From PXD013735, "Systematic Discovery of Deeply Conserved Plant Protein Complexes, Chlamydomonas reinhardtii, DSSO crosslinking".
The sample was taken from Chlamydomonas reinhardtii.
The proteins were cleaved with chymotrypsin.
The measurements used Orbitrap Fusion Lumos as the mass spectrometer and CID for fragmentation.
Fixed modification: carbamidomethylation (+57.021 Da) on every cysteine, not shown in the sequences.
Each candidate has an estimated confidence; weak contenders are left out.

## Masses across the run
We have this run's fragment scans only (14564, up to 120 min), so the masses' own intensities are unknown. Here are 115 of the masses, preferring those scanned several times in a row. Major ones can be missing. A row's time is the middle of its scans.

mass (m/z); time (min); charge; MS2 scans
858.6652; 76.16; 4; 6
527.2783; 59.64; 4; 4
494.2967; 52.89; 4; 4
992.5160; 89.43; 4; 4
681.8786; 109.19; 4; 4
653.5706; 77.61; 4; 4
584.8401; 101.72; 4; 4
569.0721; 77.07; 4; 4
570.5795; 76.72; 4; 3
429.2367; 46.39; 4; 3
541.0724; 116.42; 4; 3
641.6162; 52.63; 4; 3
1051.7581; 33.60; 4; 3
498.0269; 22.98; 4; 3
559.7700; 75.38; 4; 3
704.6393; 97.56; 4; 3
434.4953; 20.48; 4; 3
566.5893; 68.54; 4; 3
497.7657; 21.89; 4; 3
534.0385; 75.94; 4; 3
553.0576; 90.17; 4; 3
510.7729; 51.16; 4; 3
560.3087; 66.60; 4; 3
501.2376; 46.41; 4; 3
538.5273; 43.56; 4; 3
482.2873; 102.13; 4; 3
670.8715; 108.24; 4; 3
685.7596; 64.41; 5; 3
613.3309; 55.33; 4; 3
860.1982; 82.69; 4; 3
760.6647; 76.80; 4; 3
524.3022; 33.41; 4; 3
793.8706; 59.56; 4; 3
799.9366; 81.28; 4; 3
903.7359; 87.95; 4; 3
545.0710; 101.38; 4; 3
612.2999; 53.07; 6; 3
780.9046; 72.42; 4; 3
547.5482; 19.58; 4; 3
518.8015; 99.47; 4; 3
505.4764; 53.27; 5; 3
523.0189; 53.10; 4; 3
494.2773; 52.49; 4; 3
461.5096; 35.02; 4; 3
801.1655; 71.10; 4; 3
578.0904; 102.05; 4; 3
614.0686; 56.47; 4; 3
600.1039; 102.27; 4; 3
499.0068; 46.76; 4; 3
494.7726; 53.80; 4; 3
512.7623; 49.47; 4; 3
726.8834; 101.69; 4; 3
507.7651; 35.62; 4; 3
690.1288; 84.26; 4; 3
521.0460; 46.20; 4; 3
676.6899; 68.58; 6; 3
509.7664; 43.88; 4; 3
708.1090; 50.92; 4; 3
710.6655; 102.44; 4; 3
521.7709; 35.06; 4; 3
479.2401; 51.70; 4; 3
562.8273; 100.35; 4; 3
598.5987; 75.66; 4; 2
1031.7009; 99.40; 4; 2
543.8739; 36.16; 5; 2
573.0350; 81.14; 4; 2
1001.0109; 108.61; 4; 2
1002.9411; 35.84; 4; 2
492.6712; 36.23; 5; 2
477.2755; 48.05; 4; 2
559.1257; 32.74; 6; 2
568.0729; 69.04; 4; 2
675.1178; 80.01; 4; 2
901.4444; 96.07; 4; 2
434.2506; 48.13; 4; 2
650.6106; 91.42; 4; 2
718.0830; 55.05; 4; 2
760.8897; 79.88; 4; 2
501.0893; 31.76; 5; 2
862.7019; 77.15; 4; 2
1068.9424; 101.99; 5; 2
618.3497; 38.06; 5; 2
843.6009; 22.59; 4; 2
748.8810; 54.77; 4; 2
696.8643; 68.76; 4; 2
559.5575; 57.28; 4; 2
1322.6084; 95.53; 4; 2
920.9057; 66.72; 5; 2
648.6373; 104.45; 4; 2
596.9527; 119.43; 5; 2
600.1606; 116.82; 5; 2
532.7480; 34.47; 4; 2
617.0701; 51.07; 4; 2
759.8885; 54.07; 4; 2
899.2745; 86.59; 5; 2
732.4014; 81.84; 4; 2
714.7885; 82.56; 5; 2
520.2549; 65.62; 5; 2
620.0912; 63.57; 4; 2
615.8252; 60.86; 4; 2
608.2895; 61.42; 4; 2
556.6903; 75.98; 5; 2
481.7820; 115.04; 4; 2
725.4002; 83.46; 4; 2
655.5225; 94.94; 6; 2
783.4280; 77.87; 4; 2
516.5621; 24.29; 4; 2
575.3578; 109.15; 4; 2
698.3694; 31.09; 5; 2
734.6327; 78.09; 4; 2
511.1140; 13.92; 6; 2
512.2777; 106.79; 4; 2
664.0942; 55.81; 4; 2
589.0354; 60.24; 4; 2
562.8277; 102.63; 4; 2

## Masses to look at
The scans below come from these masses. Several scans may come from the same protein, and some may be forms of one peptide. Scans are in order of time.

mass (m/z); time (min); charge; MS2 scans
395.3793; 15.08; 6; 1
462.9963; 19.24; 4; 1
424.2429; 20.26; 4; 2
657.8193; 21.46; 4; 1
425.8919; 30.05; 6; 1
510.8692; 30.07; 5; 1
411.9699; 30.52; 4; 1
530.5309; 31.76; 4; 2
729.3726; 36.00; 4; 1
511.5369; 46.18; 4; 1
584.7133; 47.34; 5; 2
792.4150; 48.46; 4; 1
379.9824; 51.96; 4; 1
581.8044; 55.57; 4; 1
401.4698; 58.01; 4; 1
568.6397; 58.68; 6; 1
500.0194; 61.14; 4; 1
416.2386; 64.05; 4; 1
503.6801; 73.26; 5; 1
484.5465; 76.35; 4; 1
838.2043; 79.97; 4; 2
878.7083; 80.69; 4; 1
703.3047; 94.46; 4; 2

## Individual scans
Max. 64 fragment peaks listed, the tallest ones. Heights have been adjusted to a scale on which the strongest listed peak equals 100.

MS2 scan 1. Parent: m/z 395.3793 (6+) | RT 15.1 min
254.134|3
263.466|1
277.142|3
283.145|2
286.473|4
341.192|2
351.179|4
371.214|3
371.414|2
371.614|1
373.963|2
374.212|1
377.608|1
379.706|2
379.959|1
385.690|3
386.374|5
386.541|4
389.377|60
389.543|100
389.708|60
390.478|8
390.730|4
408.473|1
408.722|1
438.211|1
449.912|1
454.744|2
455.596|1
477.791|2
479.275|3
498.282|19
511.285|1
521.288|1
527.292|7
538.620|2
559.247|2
ID: RVRCESSGAM[+15.9949]VPKDKAIKRY (prob. 30%); or YDAPVGGTLLRTFTPAAANAVYV (prob. 5%); or none of these (prob. 65%)
More than one sequence is compatible with the scan.
Source protein: 40S ribosomal protein S26 (CHLRE_16g682300v5, A0A2K3CV04), if the peptide is right
Identified fragments for the first candidate: y13(3+) = 498.28 | y14(3+) = 527.29 | b5(2+) = 351.18 | b6-H2O(2+) = 385.69 | y12(3+) = 479.28 | b7(2+) = 438.21 | y11(3+) = 455.60 | b6(3+) = 263.47

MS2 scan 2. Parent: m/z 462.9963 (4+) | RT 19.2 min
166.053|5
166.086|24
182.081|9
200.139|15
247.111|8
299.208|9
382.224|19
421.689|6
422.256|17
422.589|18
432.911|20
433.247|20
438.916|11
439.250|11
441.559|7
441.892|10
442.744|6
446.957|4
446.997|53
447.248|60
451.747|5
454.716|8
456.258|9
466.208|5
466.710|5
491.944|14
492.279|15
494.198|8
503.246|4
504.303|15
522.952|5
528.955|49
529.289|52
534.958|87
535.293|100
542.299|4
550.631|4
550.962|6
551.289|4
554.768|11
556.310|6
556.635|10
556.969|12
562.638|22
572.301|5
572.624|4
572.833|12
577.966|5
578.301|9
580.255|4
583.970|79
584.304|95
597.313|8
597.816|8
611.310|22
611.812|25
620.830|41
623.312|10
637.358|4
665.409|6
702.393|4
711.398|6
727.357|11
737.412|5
ID: VM[+15.9949]ESLEHATKRGAKIY (prob. 90%)
Source protein: 3-oxoacyl-[acyl-carrier-protein] synthase (CHLRE_11g467723v5, A0A2K3D7U3)
Identified fragments: y14(3+) isotope = 535.29 | y15(3+) isotope = 584.30 | y14(3+) = 534.96 | y15(3+) = 583.97 | prec-CH4SO(4+) isotope = 447.25 | prec-CH4SO(4+) = 447.00 | y10(3+) = 382.22 | y13(3+) isotope = 492.28 | y9(2+) = 504.30 | y13(3+) = 491.94 | b15(3+) isotope = 556.97 | y10(2+) = 572.83 | b15(3+) = 556.64 | y1 = 182.08 | b2 = 247.11 | b7(2+) = 421.69 | y13(2+) = 737.41 | y11(2+) = 637.36

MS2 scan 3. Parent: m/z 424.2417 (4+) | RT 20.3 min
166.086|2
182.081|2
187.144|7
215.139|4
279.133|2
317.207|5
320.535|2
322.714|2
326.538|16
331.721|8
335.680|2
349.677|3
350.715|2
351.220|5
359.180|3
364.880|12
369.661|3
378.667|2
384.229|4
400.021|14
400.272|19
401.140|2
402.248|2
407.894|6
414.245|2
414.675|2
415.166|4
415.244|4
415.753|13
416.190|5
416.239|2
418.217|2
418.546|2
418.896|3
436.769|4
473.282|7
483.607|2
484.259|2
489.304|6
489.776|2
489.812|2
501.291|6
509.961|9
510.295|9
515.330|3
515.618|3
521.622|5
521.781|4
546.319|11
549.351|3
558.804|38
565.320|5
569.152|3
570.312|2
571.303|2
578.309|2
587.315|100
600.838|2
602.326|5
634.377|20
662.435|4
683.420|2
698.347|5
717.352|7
ID: RRQKPTPLDEARGGL (prob. 99%)
Source protein: Phosphoenolpyruvate carboxylase 2 (Ppc2, Q6R2V6)
Identified fragments: b8(3+) = 326.54 | b9(3+) = 364.88 | y5 = 473.28 | y7 = 717.35 | b8(2+) = 489.30 | b10(3+) = 407.89 | prec(3+) = 565.32 | y6 = 602.33 | b14(3+) = 521.62 | y7(2+) = 359.18 | y4 = 402.25 | b12(3+) = 483.61

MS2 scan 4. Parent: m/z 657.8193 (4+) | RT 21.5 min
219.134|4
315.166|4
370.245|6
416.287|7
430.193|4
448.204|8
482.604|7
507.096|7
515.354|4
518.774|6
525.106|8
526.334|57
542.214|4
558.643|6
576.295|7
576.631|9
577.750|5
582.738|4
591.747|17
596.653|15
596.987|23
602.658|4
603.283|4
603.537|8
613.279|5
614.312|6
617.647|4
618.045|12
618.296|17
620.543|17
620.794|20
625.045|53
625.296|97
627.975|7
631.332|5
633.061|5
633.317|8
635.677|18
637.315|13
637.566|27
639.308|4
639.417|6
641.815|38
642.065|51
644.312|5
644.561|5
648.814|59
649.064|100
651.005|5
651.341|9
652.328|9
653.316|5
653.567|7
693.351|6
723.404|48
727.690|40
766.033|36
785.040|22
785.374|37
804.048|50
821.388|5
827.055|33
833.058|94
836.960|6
ID: LQREARM[+15.9949]QVGAEAGGRGGGGPEDGGSL (prob. 45%); or none of these (prob. 55%)
Source protein: Phosphoenolpyruvate carboxylase 2 (Ppc2, Q6R2V6), if the peptide is right
Identified fragments: b26(3+) = 833.06 | prec-CH4SO(4+) isotope = 642.07 | b25(3+) = 804.05 | b22(3+) = 727.69 | prec-CH4SO(4+) = 641.82 | b24(3+) isotope = 785.37 | b23(3+) = 766.03 | b24(3+) = 785.04 | b16(3+) isotope = 576.63 | b20(3+) = 652.33 | y5 = 448.20 | b19(3+) = 633.32 | b16(3+) = 576.30 | prec-NH3(4+) = 653.57 | b18(3+) = 614.31 | b12(2+) = 693.35 | prec-H2O(4+) = 653.32 | y15-H2O(2+) = 613.28 | y5-H2O = 430.19 | y4-H2O = 315.17 | y2 = 219.13

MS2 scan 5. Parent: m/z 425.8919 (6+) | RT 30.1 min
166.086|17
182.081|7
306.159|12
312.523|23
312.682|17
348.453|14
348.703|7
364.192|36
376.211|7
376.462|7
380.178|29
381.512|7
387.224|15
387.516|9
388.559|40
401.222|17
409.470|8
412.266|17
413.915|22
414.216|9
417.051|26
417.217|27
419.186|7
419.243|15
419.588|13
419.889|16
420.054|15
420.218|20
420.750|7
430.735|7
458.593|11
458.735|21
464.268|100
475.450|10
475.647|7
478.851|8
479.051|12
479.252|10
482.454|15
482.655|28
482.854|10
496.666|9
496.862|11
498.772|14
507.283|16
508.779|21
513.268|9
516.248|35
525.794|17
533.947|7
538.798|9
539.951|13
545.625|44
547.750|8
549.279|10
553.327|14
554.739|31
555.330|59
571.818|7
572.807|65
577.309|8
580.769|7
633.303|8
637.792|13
ID: AAQIRNFDDENLIDKKNARRY (prob. 90%)
Source protein: 3-oxoacyl-[acyl-carrier-protein] synthase (CHLRE_11g467723v5, A0A2K3D7U3)
Identified fragments: y11(3+) = 464.27 | y13(3+) = 545.63 | y9(3+) = 388.56 | b9(2+) = 516.25 | y7(3+) = 312.52 | b8(2+) = 458.74 | b7(2+) = 401.22 | y8(2+) = 525.79 | y12(3+) = 507.28 | b11(2+) = 637.79 | y1 = 182.08 | b10(2+) = 580.77

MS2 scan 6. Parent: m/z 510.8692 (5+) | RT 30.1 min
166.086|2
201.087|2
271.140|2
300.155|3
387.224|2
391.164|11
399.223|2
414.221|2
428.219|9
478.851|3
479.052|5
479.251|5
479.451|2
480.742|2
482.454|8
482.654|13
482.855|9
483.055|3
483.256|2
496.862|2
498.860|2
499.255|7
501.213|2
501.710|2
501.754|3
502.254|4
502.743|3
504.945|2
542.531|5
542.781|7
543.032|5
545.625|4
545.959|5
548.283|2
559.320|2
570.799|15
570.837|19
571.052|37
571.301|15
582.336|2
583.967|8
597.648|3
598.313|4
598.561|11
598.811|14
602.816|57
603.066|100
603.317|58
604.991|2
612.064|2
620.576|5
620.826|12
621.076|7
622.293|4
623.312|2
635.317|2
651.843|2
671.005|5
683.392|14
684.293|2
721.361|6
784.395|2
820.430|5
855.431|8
ID: AAQIRNFDDENLIDKKNARRY (prob. 90%)
Source protein: 3-oxoacyl-[acyl-carrier-protein] synthase (CHLRE_11g467723v5, A0A2K3D7U3)
Identified fragments: y19(5+) isotope = 482.65 | y19(5+) 2nd isotope = 482.86 | y14(3+) = 583.97 | y19(5+) = 482.45 | y13(3+) isotope = 545.96 | y16(3+) = 671.01 | y13(3+) = 545.63 | y19(5+) 3rd isotope = 483.06 | y9(2+) = 582.34 | b3 = 271.14

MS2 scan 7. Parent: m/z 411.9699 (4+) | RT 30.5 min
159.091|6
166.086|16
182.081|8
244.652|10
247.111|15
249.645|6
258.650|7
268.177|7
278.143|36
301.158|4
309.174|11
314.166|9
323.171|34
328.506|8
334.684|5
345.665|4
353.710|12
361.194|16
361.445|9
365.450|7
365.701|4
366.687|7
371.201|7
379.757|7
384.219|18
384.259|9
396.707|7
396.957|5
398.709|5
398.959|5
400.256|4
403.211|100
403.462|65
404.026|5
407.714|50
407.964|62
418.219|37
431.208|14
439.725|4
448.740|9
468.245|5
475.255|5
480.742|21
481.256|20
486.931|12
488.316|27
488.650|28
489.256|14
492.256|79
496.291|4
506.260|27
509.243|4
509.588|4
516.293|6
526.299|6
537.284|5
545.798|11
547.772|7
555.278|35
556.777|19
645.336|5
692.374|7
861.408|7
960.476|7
ID: KRFTESEVIHGRW (prob. 99%)
Source protein: Chlorophyll a-b binding protein, chloroplastic (Lhca1, Q05093)
Identified fragments: y8(2+) = 492.26 | prec-NH3(4+) isotope = 407.96 | prec-NH3(4+) = 407.71 | y3 = 418.22 | y4(2+) = 278.14 | y4 = 555.28 | b5-NH3(2+) = 323.17 | y12(3+) = 506.26 | b8-NH3(2+) = 480.74 | y9(2+) = 556.78 | y6(2+) = 384.22 | y2 = 361.19 | b7-NH3(2+) = 431.21 | b8(2+) = 489.26 | b9(2+) = 545.80 | y7(2+) = 448.74 | y8(3+) = 328.51 | y9-H2O(2+) = 547.77 | b8-NH3 = 960.48 | b7-NH3 = 861.41 | b6-NH3(2+) = 366.69 | b4-NH3(2+) = 258.65 | b2-NH3 = 268.18 | b4-NH3 = 516.29 | imm. W = 159.09 | b9-NH3(2+) = 537.28 | y5(2+) = 334.68 | b5-NH3 = 645.34 | b7(2+) = 439.73

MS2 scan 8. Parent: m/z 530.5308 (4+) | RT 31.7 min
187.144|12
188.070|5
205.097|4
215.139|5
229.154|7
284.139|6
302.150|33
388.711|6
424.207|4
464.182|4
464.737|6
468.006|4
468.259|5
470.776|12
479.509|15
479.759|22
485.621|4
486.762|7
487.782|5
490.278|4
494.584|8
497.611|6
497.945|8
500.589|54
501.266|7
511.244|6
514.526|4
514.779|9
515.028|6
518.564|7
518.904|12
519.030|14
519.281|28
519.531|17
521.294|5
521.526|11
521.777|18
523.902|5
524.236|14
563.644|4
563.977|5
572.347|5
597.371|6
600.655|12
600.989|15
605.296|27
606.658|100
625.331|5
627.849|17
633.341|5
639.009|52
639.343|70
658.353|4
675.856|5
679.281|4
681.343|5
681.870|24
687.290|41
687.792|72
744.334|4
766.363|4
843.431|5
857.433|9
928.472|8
ID: VQRTDRVKGVDVHPTEPW (prob. 90%)
Source protein: Coatomer subunit beta' (CHLRE_02g118500v5, A8JGS8)
Identified fragments: b16(3+) = 606.66 | b17(3+) isotope = 639.34 | b17(3+) = 639.01 | y2 = 302.15 | b11(2+) = 627.85 | b13(3+) isotope = 497.95 | y2-H2O = 284.14 | b13(3+) = 497.61 | b4-NH3 = 468.26 | b15(3+) isotope = 563.98 | y1 = 205.10 | y7-H2O(2+) = 424.21 | b15(3+) = 563.64

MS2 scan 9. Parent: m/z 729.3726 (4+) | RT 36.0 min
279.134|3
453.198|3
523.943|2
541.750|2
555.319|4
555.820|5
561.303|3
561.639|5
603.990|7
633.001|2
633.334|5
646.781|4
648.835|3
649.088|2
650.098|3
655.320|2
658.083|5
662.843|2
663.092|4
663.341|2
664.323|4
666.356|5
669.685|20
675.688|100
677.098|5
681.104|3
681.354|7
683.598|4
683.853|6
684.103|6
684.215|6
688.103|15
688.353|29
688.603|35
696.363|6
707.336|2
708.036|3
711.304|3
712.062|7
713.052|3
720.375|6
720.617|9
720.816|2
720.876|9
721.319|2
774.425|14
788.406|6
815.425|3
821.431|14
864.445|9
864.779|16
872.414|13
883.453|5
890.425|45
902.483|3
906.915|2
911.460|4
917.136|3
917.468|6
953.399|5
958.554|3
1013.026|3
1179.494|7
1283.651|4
ID: HGRGGTVGRGGGPTHIAIQSQPPGSVEGTF (prob. 90%)
Source protein: Phosphoenolpyruvate carboxylase 2 (Ppc2, Q6R2V6)
Identified fragments: b21(3+) = 675.69 | y9 = 890.43 | b27(3+) isotope = 864.78 | b26(3+) = 821.43 | y9-H2O = 872.41 | b27(3+) = 864.45 | b19(3+) = 603.99 | b29(3+) isotope = 917.47 | b25(3+) = 788.41 | b18(3+) isotope = 561.64 | b28(3+) = 883.45 | b22(3+) = 708.04 | y4 = 453.20 | b18(3+) = 561.30 | b29(3+) = 917.14 | b21(2+) = 1013.03 | b20(3+) = 633.00

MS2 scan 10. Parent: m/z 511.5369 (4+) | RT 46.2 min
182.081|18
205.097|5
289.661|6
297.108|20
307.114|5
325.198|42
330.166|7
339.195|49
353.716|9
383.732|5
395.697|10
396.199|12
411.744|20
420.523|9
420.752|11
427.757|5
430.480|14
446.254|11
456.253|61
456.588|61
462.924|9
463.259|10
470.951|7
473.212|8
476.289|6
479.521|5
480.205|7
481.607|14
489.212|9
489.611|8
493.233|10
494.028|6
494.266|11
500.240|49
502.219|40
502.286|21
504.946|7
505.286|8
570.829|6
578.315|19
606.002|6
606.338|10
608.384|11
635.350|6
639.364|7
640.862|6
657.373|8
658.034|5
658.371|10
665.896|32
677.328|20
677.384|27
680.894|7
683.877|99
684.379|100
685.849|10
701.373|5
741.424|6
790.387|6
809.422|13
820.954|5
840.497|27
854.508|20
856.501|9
ID: AGVGRHVPELRVDGPVKAW (prob. 90%)
Source protein: Uncharacterized protein (CHLRE_16g696000v5, A0A2K3CS95)
Identified fragments: y12(2+) isotope = 684.38 | y12(2+) = 683.88 | y12(3+) isotope = 456.59 | y12(3+) = 456.25 | b7(2+) = 339.20 | b7 = 677.38 | b6 = 578.32 | y16(3+) isotope = 606.34 | y18(3+) isotope = 658.37 | b13(3+) isotope = 463.26 | b13(3+) = 462.92 | y9-H2O(2+) = 505.29 | y6 = 657.37 | y16(3+) = 606.00 | y10(2+) = 570.83 | y11(2+) = 635.35 | b6(2+) = 289.66 | y18(3+) = 658.03 | y17(4+) = 479.52 | y1 = 205.10

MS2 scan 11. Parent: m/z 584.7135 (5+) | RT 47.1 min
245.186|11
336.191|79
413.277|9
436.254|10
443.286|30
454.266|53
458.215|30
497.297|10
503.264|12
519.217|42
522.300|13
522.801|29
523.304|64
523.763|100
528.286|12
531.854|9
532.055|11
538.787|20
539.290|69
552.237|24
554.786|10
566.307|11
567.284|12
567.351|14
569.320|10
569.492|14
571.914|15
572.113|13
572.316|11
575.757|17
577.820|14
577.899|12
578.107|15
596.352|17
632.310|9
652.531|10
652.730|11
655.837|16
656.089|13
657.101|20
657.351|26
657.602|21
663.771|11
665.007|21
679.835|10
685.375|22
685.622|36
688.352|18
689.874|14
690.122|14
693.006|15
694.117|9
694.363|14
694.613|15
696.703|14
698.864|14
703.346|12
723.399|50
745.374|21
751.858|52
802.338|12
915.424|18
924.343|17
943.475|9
ID: KQVM[+15.9949]EEKVTATNVDIARVAPKYHLY (prob. 60%); or none of these (prob. 40%)
Source protein: Proteasome subunit alpha type (CHLRE_17g724350v5, A8J6K9), if the peptide is right
Identified fragments: y12(2+) = 723.40 | b12(2+) = 688.35 | prec-CH4SO(5+) = 571.91 | prec-CH4SO(5+) isotope = 572.11 | b4 = 503.26 | prec-CH4SO(5+) 2nd isotope = 572.32 | b12-NH3(2+) = 679.84 | b5 = 632.31

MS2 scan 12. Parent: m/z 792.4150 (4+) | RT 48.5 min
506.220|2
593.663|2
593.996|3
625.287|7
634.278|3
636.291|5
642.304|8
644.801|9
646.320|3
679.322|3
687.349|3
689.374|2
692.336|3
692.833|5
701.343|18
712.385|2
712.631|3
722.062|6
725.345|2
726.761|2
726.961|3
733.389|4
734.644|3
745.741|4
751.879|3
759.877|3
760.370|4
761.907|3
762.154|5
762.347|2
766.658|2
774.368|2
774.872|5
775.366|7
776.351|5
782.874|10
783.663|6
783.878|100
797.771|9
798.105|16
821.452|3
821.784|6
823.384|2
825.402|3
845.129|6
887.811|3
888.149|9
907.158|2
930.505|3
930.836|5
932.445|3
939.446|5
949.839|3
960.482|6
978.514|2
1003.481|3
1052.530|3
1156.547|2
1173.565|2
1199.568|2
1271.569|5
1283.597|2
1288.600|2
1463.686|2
ID: ARASLNEIRAARQAGAAAGTGAVAGVAAGAGAGSQS (prob. 90%)
Source protein: Uncharacterized protein (CHLRE_01g032750v5, A8HQP3)
Identified fragments: b26(3+) isotope = 798.11 | b26(3+) = 797.77 | b30(3+) isotope = 888.15 | b27(3+) isotope = 821.78 | b28(3+) = 845.13 | b23(3+) = 722.06 | b32(3+) isotope = 930.84 | y10 = 776.35 | b24(3+) = 745.74 | b27(3+) = 821.45 | b30(3+) = 887.81 | b18(3+) isotope = 594.00 | y12 = 932.45 | b32(3+) = 930.51 | y13 = 1003.48 | y8 = 634.28 | b34(3+) = 978.51 | b18(3+) = 593.66 | y6 = 506.22

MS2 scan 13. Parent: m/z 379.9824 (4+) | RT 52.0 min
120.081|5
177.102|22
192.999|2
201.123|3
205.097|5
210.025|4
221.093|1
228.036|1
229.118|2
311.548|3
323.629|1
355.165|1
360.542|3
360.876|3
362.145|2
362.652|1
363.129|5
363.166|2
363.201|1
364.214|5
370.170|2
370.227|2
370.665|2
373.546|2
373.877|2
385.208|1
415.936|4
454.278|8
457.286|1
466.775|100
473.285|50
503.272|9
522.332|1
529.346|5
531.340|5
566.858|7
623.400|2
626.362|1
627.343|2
ID: VGDIAEVKAIKKVF (prob. 90%)
Source protein: 3-oxoacyl-[acyl-carrier-protein] synthase (CHLRE_11g467723v5, A0A2K3D7U3)
Identified fragments: y13(3+) = 473.29 | y12(3+) = 454.28 | y10(2+) = 566.86 | imm. F = 120.08 | y9(2+) = 531.34 | y11(3+) = 415.94 | y8(3+) = 311.55 | y11(2+) = 623.40 | b4 = 385.21 | y9-H2O(2+) = 522.33

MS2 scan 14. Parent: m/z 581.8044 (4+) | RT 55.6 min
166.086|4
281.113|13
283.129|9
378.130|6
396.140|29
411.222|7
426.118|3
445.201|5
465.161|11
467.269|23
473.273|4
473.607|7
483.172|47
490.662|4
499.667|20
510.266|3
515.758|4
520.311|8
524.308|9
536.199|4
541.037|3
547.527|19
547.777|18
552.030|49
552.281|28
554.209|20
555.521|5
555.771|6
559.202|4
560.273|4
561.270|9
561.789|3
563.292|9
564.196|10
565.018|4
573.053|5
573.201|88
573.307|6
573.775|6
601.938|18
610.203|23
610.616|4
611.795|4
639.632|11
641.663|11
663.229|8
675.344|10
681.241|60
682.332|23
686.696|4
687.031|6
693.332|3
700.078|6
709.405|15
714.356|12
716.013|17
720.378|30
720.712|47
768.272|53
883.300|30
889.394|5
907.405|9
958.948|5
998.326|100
ID: VRLREHALGGAVSAPAEVEDTF (prob. 60%); or none of these (prob. 40%)
Source protein: Uncharacterized protein (CHLRE_16g696000v5, A0A2K3CS95), if the peptide is right
Identified fragments: b21(3+) isotope = 720.71 | b21(3+) = 720.38 | b14(2+) = 709.41 | y8 = 907.41 | b20(3+) isotope = 687.03 | y8-H2O = 889.39 | b14(3+) = 473.27 | y1 = 166.09 | b20(3+) = 686.70

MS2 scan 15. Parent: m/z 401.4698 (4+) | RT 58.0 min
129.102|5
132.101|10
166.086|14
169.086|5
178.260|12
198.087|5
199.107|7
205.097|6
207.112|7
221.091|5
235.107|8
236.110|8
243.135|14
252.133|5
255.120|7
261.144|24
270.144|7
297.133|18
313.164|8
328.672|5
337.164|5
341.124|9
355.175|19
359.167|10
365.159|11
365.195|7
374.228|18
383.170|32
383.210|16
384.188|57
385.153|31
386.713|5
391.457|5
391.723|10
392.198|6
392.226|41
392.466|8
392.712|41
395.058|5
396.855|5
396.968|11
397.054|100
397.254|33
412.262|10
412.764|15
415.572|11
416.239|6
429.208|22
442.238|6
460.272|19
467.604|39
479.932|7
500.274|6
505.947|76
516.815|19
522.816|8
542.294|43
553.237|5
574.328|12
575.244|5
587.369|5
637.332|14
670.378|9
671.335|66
ID: SDRPDLDKQLRLF (prob. 95%)
Source protein: 1-phosphatidylinositol-4-phosphate 5-kinase (CHLRE_09g400478v5, A0A2K3DEZ1)
Identified fragments: y12(3+) = 505.95 | y11(3+) = 467.60 | y8(2+) = 516.82 | y7(2+) = 460.27 | y1 = 166.09 | y9(2+) = 574.33 | prec-H2O(4+) = 396.97 | y10(3+) = 415.57 | b3 = 359.17 | b12(3+) = 479.93 | b11(3+) = 442.24 | b5-H2O = 553.24

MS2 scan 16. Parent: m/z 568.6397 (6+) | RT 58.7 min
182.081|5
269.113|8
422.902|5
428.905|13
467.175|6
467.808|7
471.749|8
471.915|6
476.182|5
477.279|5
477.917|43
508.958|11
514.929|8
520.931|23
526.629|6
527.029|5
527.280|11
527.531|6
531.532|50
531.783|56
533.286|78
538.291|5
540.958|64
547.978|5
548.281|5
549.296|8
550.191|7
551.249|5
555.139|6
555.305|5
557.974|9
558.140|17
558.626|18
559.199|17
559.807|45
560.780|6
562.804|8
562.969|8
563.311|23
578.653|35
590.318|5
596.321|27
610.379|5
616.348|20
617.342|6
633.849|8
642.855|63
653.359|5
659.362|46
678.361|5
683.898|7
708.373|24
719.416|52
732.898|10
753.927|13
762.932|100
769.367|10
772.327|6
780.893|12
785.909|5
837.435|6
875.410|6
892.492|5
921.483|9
ID: KARISRGELDSAM[+15.9949]ELLPQIPKDQHNAVARF (prob. 60%); or none of these (prob. 40%)
Source protein: Coatomer subunit beta' (CHLRE_02g118500v5, A8JGS8), if the peptide is right
Identified fragments: y14(3+) = 540.96 | b12(2+) = 642.86 | y17(3+) = 659.36 | b13(3+) = 477.92 | y15(3+) = 578.65 | b16(3+) = 596.32 | y18(3+) = 708.37 | b14(3+) = 520.93 | y16(3+) = 616.35 | b15(3+) = 558.63 | prec-CH4SO(6+) isotope = 558.14 | b12(3+) = 428.91 | b14(2+) = 780.89 | prec-CH4SO(6+) = 557.97 | y8(2+) = 471.75 | b12-H2O(2+) = 633.85 | b15(2+) = 837.44 | b10-NH3(2+) = 555.31

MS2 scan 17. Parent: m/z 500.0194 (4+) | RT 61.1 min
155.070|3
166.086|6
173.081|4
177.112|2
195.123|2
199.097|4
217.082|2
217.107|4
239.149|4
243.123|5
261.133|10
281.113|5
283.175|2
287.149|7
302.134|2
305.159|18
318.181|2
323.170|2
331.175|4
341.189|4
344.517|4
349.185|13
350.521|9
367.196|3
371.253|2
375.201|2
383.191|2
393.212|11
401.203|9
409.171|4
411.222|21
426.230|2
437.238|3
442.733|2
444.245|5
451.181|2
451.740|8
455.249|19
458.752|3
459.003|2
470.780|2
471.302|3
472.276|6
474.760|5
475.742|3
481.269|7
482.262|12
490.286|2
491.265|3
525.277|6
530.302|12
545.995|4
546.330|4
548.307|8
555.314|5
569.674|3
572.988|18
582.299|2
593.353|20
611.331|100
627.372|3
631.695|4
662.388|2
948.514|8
ID: ARHNEIQTVNIKALGADF (prob. 90%)
Source protein: Coatomer subunit beta' (CHLRE_02g118500v5, A8JGS8)
Identified fragments: b17(3+) = 611.33 | b16(3+) = 572.99 | b14(3+) = 530.30 | y17(4+) = 482.26 | b9(3+) = 350.52 | y9 = 948.51 | y1 = 166.09 | b9(2+) = 525.28 | y2 = 281.11 | y9(2+) = 474.76 | y4 = 409.17 | b8(2+) = 475.74 | b10(2+) = 582.30 | b11(3+) = 426.23

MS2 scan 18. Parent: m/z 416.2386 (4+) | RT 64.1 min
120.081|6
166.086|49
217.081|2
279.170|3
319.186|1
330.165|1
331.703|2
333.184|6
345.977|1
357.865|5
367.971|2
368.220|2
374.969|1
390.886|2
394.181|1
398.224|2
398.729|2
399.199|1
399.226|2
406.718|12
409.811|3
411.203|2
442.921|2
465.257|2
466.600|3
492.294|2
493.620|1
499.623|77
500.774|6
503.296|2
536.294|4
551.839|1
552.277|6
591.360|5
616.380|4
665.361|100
ID: KTRLTEAEAAVRAVF (prob. 99%)
Source protein: Uncharacterized protein (CHLRE_16g696000v5, A0A2K3CS95)
Identified fragments: b14(3+) = 499.62 | y1 = 166.09 | imm. F = 120.08 | b9(2+) = 500.77 | b10(3+) = 357.87 | y5 = 591.36 | b10(2+) = 536.29 | b13(3+) = 466.60 | y4 = 492.29 | b8(2+) = 465.26 | y6(2+) = 331.70 | b11(3+) = 390.89 | b12(3+) = 442.92

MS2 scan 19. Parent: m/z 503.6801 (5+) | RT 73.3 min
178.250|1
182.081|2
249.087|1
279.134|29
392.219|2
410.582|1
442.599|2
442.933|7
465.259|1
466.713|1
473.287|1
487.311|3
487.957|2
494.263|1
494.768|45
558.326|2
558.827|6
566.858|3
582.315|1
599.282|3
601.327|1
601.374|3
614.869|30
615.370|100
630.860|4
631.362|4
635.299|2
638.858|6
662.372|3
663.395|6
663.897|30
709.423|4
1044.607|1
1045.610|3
ID: INCHATSTLVGDIAEVKAIKKVF (prob. 60%); or none of these (prob. 40%)
Source protein: 3-oxoacyl-[acyl-carrier-protein] synthase (CHLRE_11g467723v5, A0A2K3D7U3), if the peptide is right
Identified fragments: y13(2+) = 709.42 | y10(2+) = 566.86 | b12(2+) = 635.30 | y13(3+) = 473.29

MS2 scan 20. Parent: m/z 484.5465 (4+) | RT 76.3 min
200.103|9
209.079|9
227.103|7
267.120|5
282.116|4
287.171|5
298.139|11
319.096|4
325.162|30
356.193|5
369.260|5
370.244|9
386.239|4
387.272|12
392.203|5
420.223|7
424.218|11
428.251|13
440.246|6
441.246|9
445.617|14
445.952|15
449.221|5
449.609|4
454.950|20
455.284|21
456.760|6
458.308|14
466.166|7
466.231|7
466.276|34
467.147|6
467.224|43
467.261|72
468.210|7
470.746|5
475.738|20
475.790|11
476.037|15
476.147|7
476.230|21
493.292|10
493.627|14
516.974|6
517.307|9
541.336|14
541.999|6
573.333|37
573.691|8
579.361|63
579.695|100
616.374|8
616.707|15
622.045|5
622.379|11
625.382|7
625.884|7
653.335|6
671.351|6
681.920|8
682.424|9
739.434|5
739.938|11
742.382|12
ID: AQLPLEKKVELLDAVRL (prob. 90%)
Source protein: Aldehyde dehydrogenase domain-containing protein (CHLRE_12g501050v5, A0A2K3D385)
Identified fragments: y15(3+) isotope = 579.70 | y15(3+) = 579.36 | y5 = 573.33 | int VELL = 455.28 | b12(3+) = 454.95 | y4 = 458.31 | b13(3+) isotope = 493.63 | y3 = 387.27 | b13(3+) = 493.29 | b2 = 200.10 | y3-NH3 = 370.24 | b14(3+) isotope = 517.31 | b12(2+) isotope = 682.42 | b12(2+) = 681.92 | b11-H2O(2+) = 616.37 | b11(2+) isotope = 625.88 | b11(2+) = 625.38 | b14(3+) = 516.97 | y3-H2O = 369.26 | y5(2+) = 287.17 | b13(2+) = 739.43 | y16(3+) = 622.05 | int EKK = 386.24

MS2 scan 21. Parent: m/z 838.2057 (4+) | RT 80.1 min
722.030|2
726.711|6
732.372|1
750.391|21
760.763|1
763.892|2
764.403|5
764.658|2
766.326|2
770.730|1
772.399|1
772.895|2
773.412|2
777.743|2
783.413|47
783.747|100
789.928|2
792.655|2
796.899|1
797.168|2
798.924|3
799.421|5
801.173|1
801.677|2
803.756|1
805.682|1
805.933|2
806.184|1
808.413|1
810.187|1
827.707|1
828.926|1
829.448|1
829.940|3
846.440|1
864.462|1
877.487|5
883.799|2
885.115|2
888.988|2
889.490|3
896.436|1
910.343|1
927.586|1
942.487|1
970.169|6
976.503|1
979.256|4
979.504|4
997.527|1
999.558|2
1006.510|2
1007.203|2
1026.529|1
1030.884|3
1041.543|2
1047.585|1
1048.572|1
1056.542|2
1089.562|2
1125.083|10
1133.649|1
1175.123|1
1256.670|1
ID: no peptide assigned

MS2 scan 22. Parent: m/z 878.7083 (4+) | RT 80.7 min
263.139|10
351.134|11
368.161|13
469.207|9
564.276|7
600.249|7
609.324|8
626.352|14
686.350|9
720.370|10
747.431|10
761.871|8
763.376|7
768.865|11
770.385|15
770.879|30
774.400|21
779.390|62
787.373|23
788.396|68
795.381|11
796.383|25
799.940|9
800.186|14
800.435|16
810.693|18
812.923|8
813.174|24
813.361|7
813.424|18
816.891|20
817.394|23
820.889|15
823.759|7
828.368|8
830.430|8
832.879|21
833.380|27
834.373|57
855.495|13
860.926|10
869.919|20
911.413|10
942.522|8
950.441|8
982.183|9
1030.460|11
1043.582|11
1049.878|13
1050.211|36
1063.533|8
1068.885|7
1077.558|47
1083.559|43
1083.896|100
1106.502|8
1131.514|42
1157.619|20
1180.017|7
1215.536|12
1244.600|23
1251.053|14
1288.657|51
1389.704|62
ID: GSTPEEQARRRAADDPVLKVPITSELGCITPF selected as M+1 (prob. 60%); or none of these (prob. 40%)
Source protein: Aldehyde dehydrogenase domain-containing protein (CHLRE_12g501050v5, A0A2K3D385), if the peptide is right
Identified fragments: b30(3+) isotope = 1083.90 | y20-H2O(2+) = 1077.56 | b30(3+) = 1083.56 | b29(3+) isotope = 1050.21 | b15(2+) = 820.89 | b29(3+) = 1049.88 | y2 = 263.14 | b14(2+) = 763.38

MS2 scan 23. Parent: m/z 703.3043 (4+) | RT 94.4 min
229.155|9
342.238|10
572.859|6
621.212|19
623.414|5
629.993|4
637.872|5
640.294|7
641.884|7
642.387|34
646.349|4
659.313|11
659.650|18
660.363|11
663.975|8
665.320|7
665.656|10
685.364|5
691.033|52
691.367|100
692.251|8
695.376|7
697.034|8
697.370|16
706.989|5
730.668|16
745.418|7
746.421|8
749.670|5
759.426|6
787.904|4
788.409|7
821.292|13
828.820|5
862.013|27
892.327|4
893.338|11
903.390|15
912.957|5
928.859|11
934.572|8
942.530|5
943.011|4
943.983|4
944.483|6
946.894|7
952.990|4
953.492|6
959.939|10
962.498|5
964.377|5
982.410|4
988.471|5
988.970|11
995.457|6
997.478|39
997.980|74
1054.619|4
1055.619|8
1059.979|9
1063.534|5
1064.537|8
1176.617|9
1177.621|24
ID: [+42.0106]-M[+15.9949]ASSEGAAWGAAGGAVSGDDEDDISIAEL (prob. 60%); or none of these (prob. 40%)
Source protein: Uncharacterized protein (CHLRE_12g543300v5, A0A2K3D6Q7), if the peptide is right
Identified fragments: b6 = 621.21 | b7 = 692.25

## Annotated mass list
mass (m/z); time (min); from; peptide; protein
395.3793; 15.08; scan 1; RVRCESSGAM[+15.9949]VPKDKAIKRY (only a guess); 40S ribosomal protein S26 (A0A2K3CV04), if the peptide is right
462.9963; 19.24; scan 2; VM[+15.9949]ESLEHATKRGAKIY; 3-oxoacyl-[acyl-carrier-protein] synthase (A0A2K3D7U3)
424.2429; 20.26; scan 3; RRQKPTPLDEARGGL; Ppc2
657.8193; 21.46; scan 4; LQREARM[+15.9949]QVGAEAGGRGGGGPEDGGSL (only a guess); Ppc2, if the peptide is right
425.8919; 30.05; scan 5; AAQIRNFDDENLIDKKNARRY; 3-oxoacyl-[acyl-carrier-protein] synthase (A0A2K3D7U3)
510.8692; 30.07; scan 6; AAQIRNFDDENLIDKKNARRY; 3-oxoacyl-[acyl-carrier-protein] synthase (A0A2K3D7U3)
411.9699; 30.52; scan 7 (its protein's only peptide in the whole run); KRFTESEVIHGRW; Lhca1 (rests on one peptide)
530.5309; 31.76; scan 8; VQRTDRVKGVDVHPTEPW; Coatomer subunit beta' (A8JGS8)
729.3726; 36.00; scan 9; HGRGGTVGRGGGPTHIAIQSQPPGSVEGTF; Ppc2
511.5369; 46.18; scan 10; AGVGRHVPELRVDGPVKAW; Uncharacterized protein (A0A2K3CS95)
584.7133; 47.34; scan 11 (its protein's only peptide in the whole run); KQVM[+15.9949]EEKVTATNVDIARVAPKYHLY (uncertain); Proteasome subunit alpha type (A8J6K9), if the peptide is right (rests on one peptide)
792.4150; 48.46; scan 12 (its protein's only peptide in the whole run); ARASLNEIRAARQAGAAAGTGAVAGVAAGAGAGSQS; Uncharacterized protein (A8HQP3) (rests on one peptide)
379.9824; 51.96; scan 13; VGDIAEVKAIKKVF; 3-oxoacyl-[acyl-carrier-protein] synthase (A0A2K3D7U3)
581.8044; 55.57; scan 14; VRLREHALGGAVSAPAEVEDTF (uncertain); Uncharacterized protein (A0A2K3CS95), if the peptide is right
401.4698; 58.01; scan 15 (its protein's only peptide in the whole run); SDRPDLDKQLRLF; 1-phosphatidylinositol-4-phosphate 5-kinase (A0A2K3DEZ1) (rests on one peptide)
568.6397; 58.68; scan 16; KARISRGELDSAM[+15.9949]ELLPQIPKDQHNAVARF (uncertain); Coatomer subunit beta' (A8JGS8), if the peptide is right
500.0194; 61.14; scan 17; ARHNEIQTVNIKALGADF; Coatomer subunit beta' (A8JGS8)
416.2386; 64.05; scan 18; KTRLTEAEAAVRAVF; Uncharacterized protein (A0A2K3CS95)
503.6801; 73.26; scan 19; INCHATSTLVGDIAEVKAIKKVF (uncertain); 3-oxoacyl-[acyl-carrier-protein] synthase (A0A2K3D7U3), if the peptide is right
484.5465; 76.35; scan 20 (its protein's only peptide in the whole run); AQLPLEKKVELLDAVRL; Aldehyde dehydrogenase domain-containing protein (A0A2K3D385) (rests on one peptide)
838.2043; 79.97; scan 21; unknown; -
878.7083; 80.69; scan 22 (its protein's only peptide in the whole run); GSTPEEQARRRAADDPVLKVPITSELGCITPF selected as M+1 (uncertain); Aldehyde dehydrogenase domain-containing protein (A0A2K3D385), if the peptide is right (rests on one peptide)
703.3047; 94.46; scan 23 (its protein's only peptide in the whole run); [+42.0106]-M[+15.9949]ASSEGAAWGAAGGAVSGDDEDDISIAEL (uncertain); Uncharacterized protein (A0A2K3D6Q7), if the peptide is right (rests on one peptide)

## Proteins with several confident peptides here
- Scans 2, 5, 6 and 13: 3 peptides of 3-oxoacyl-[acyl-carrier-protein] synthase (CHLRE_11g467723v5, A0A2K3D7U3). These scans cover residues 84-104, 280-295 and 350-363 of its 454 residues. Scan 19 may belong here too.
- Scans 3 and 9: 2 peptides of Phosphoenolpyruvate carboxylase 2 (Ppc2, Q6R2V6). These scans cover residues 210-224 and 919-948 of its 1221 residues. Scan 4 may belong here too.
- Scans 8 and 17: 2 peptides of Coatomer subunit beta' (CHLRE_02g118500v5, A8JGS8). These scans cover residues 12-29 and 317-334 of its 982 residues. Scan 16 may belong here too.
- Scans 10 and 18: 2 peptides of Uncharacterized protein (CHLRE_16g696000v5, A0A2K3CS95). These scans cover residues 98-116 and 182-196 of its 1493 residues. Scan 14 may belong here too.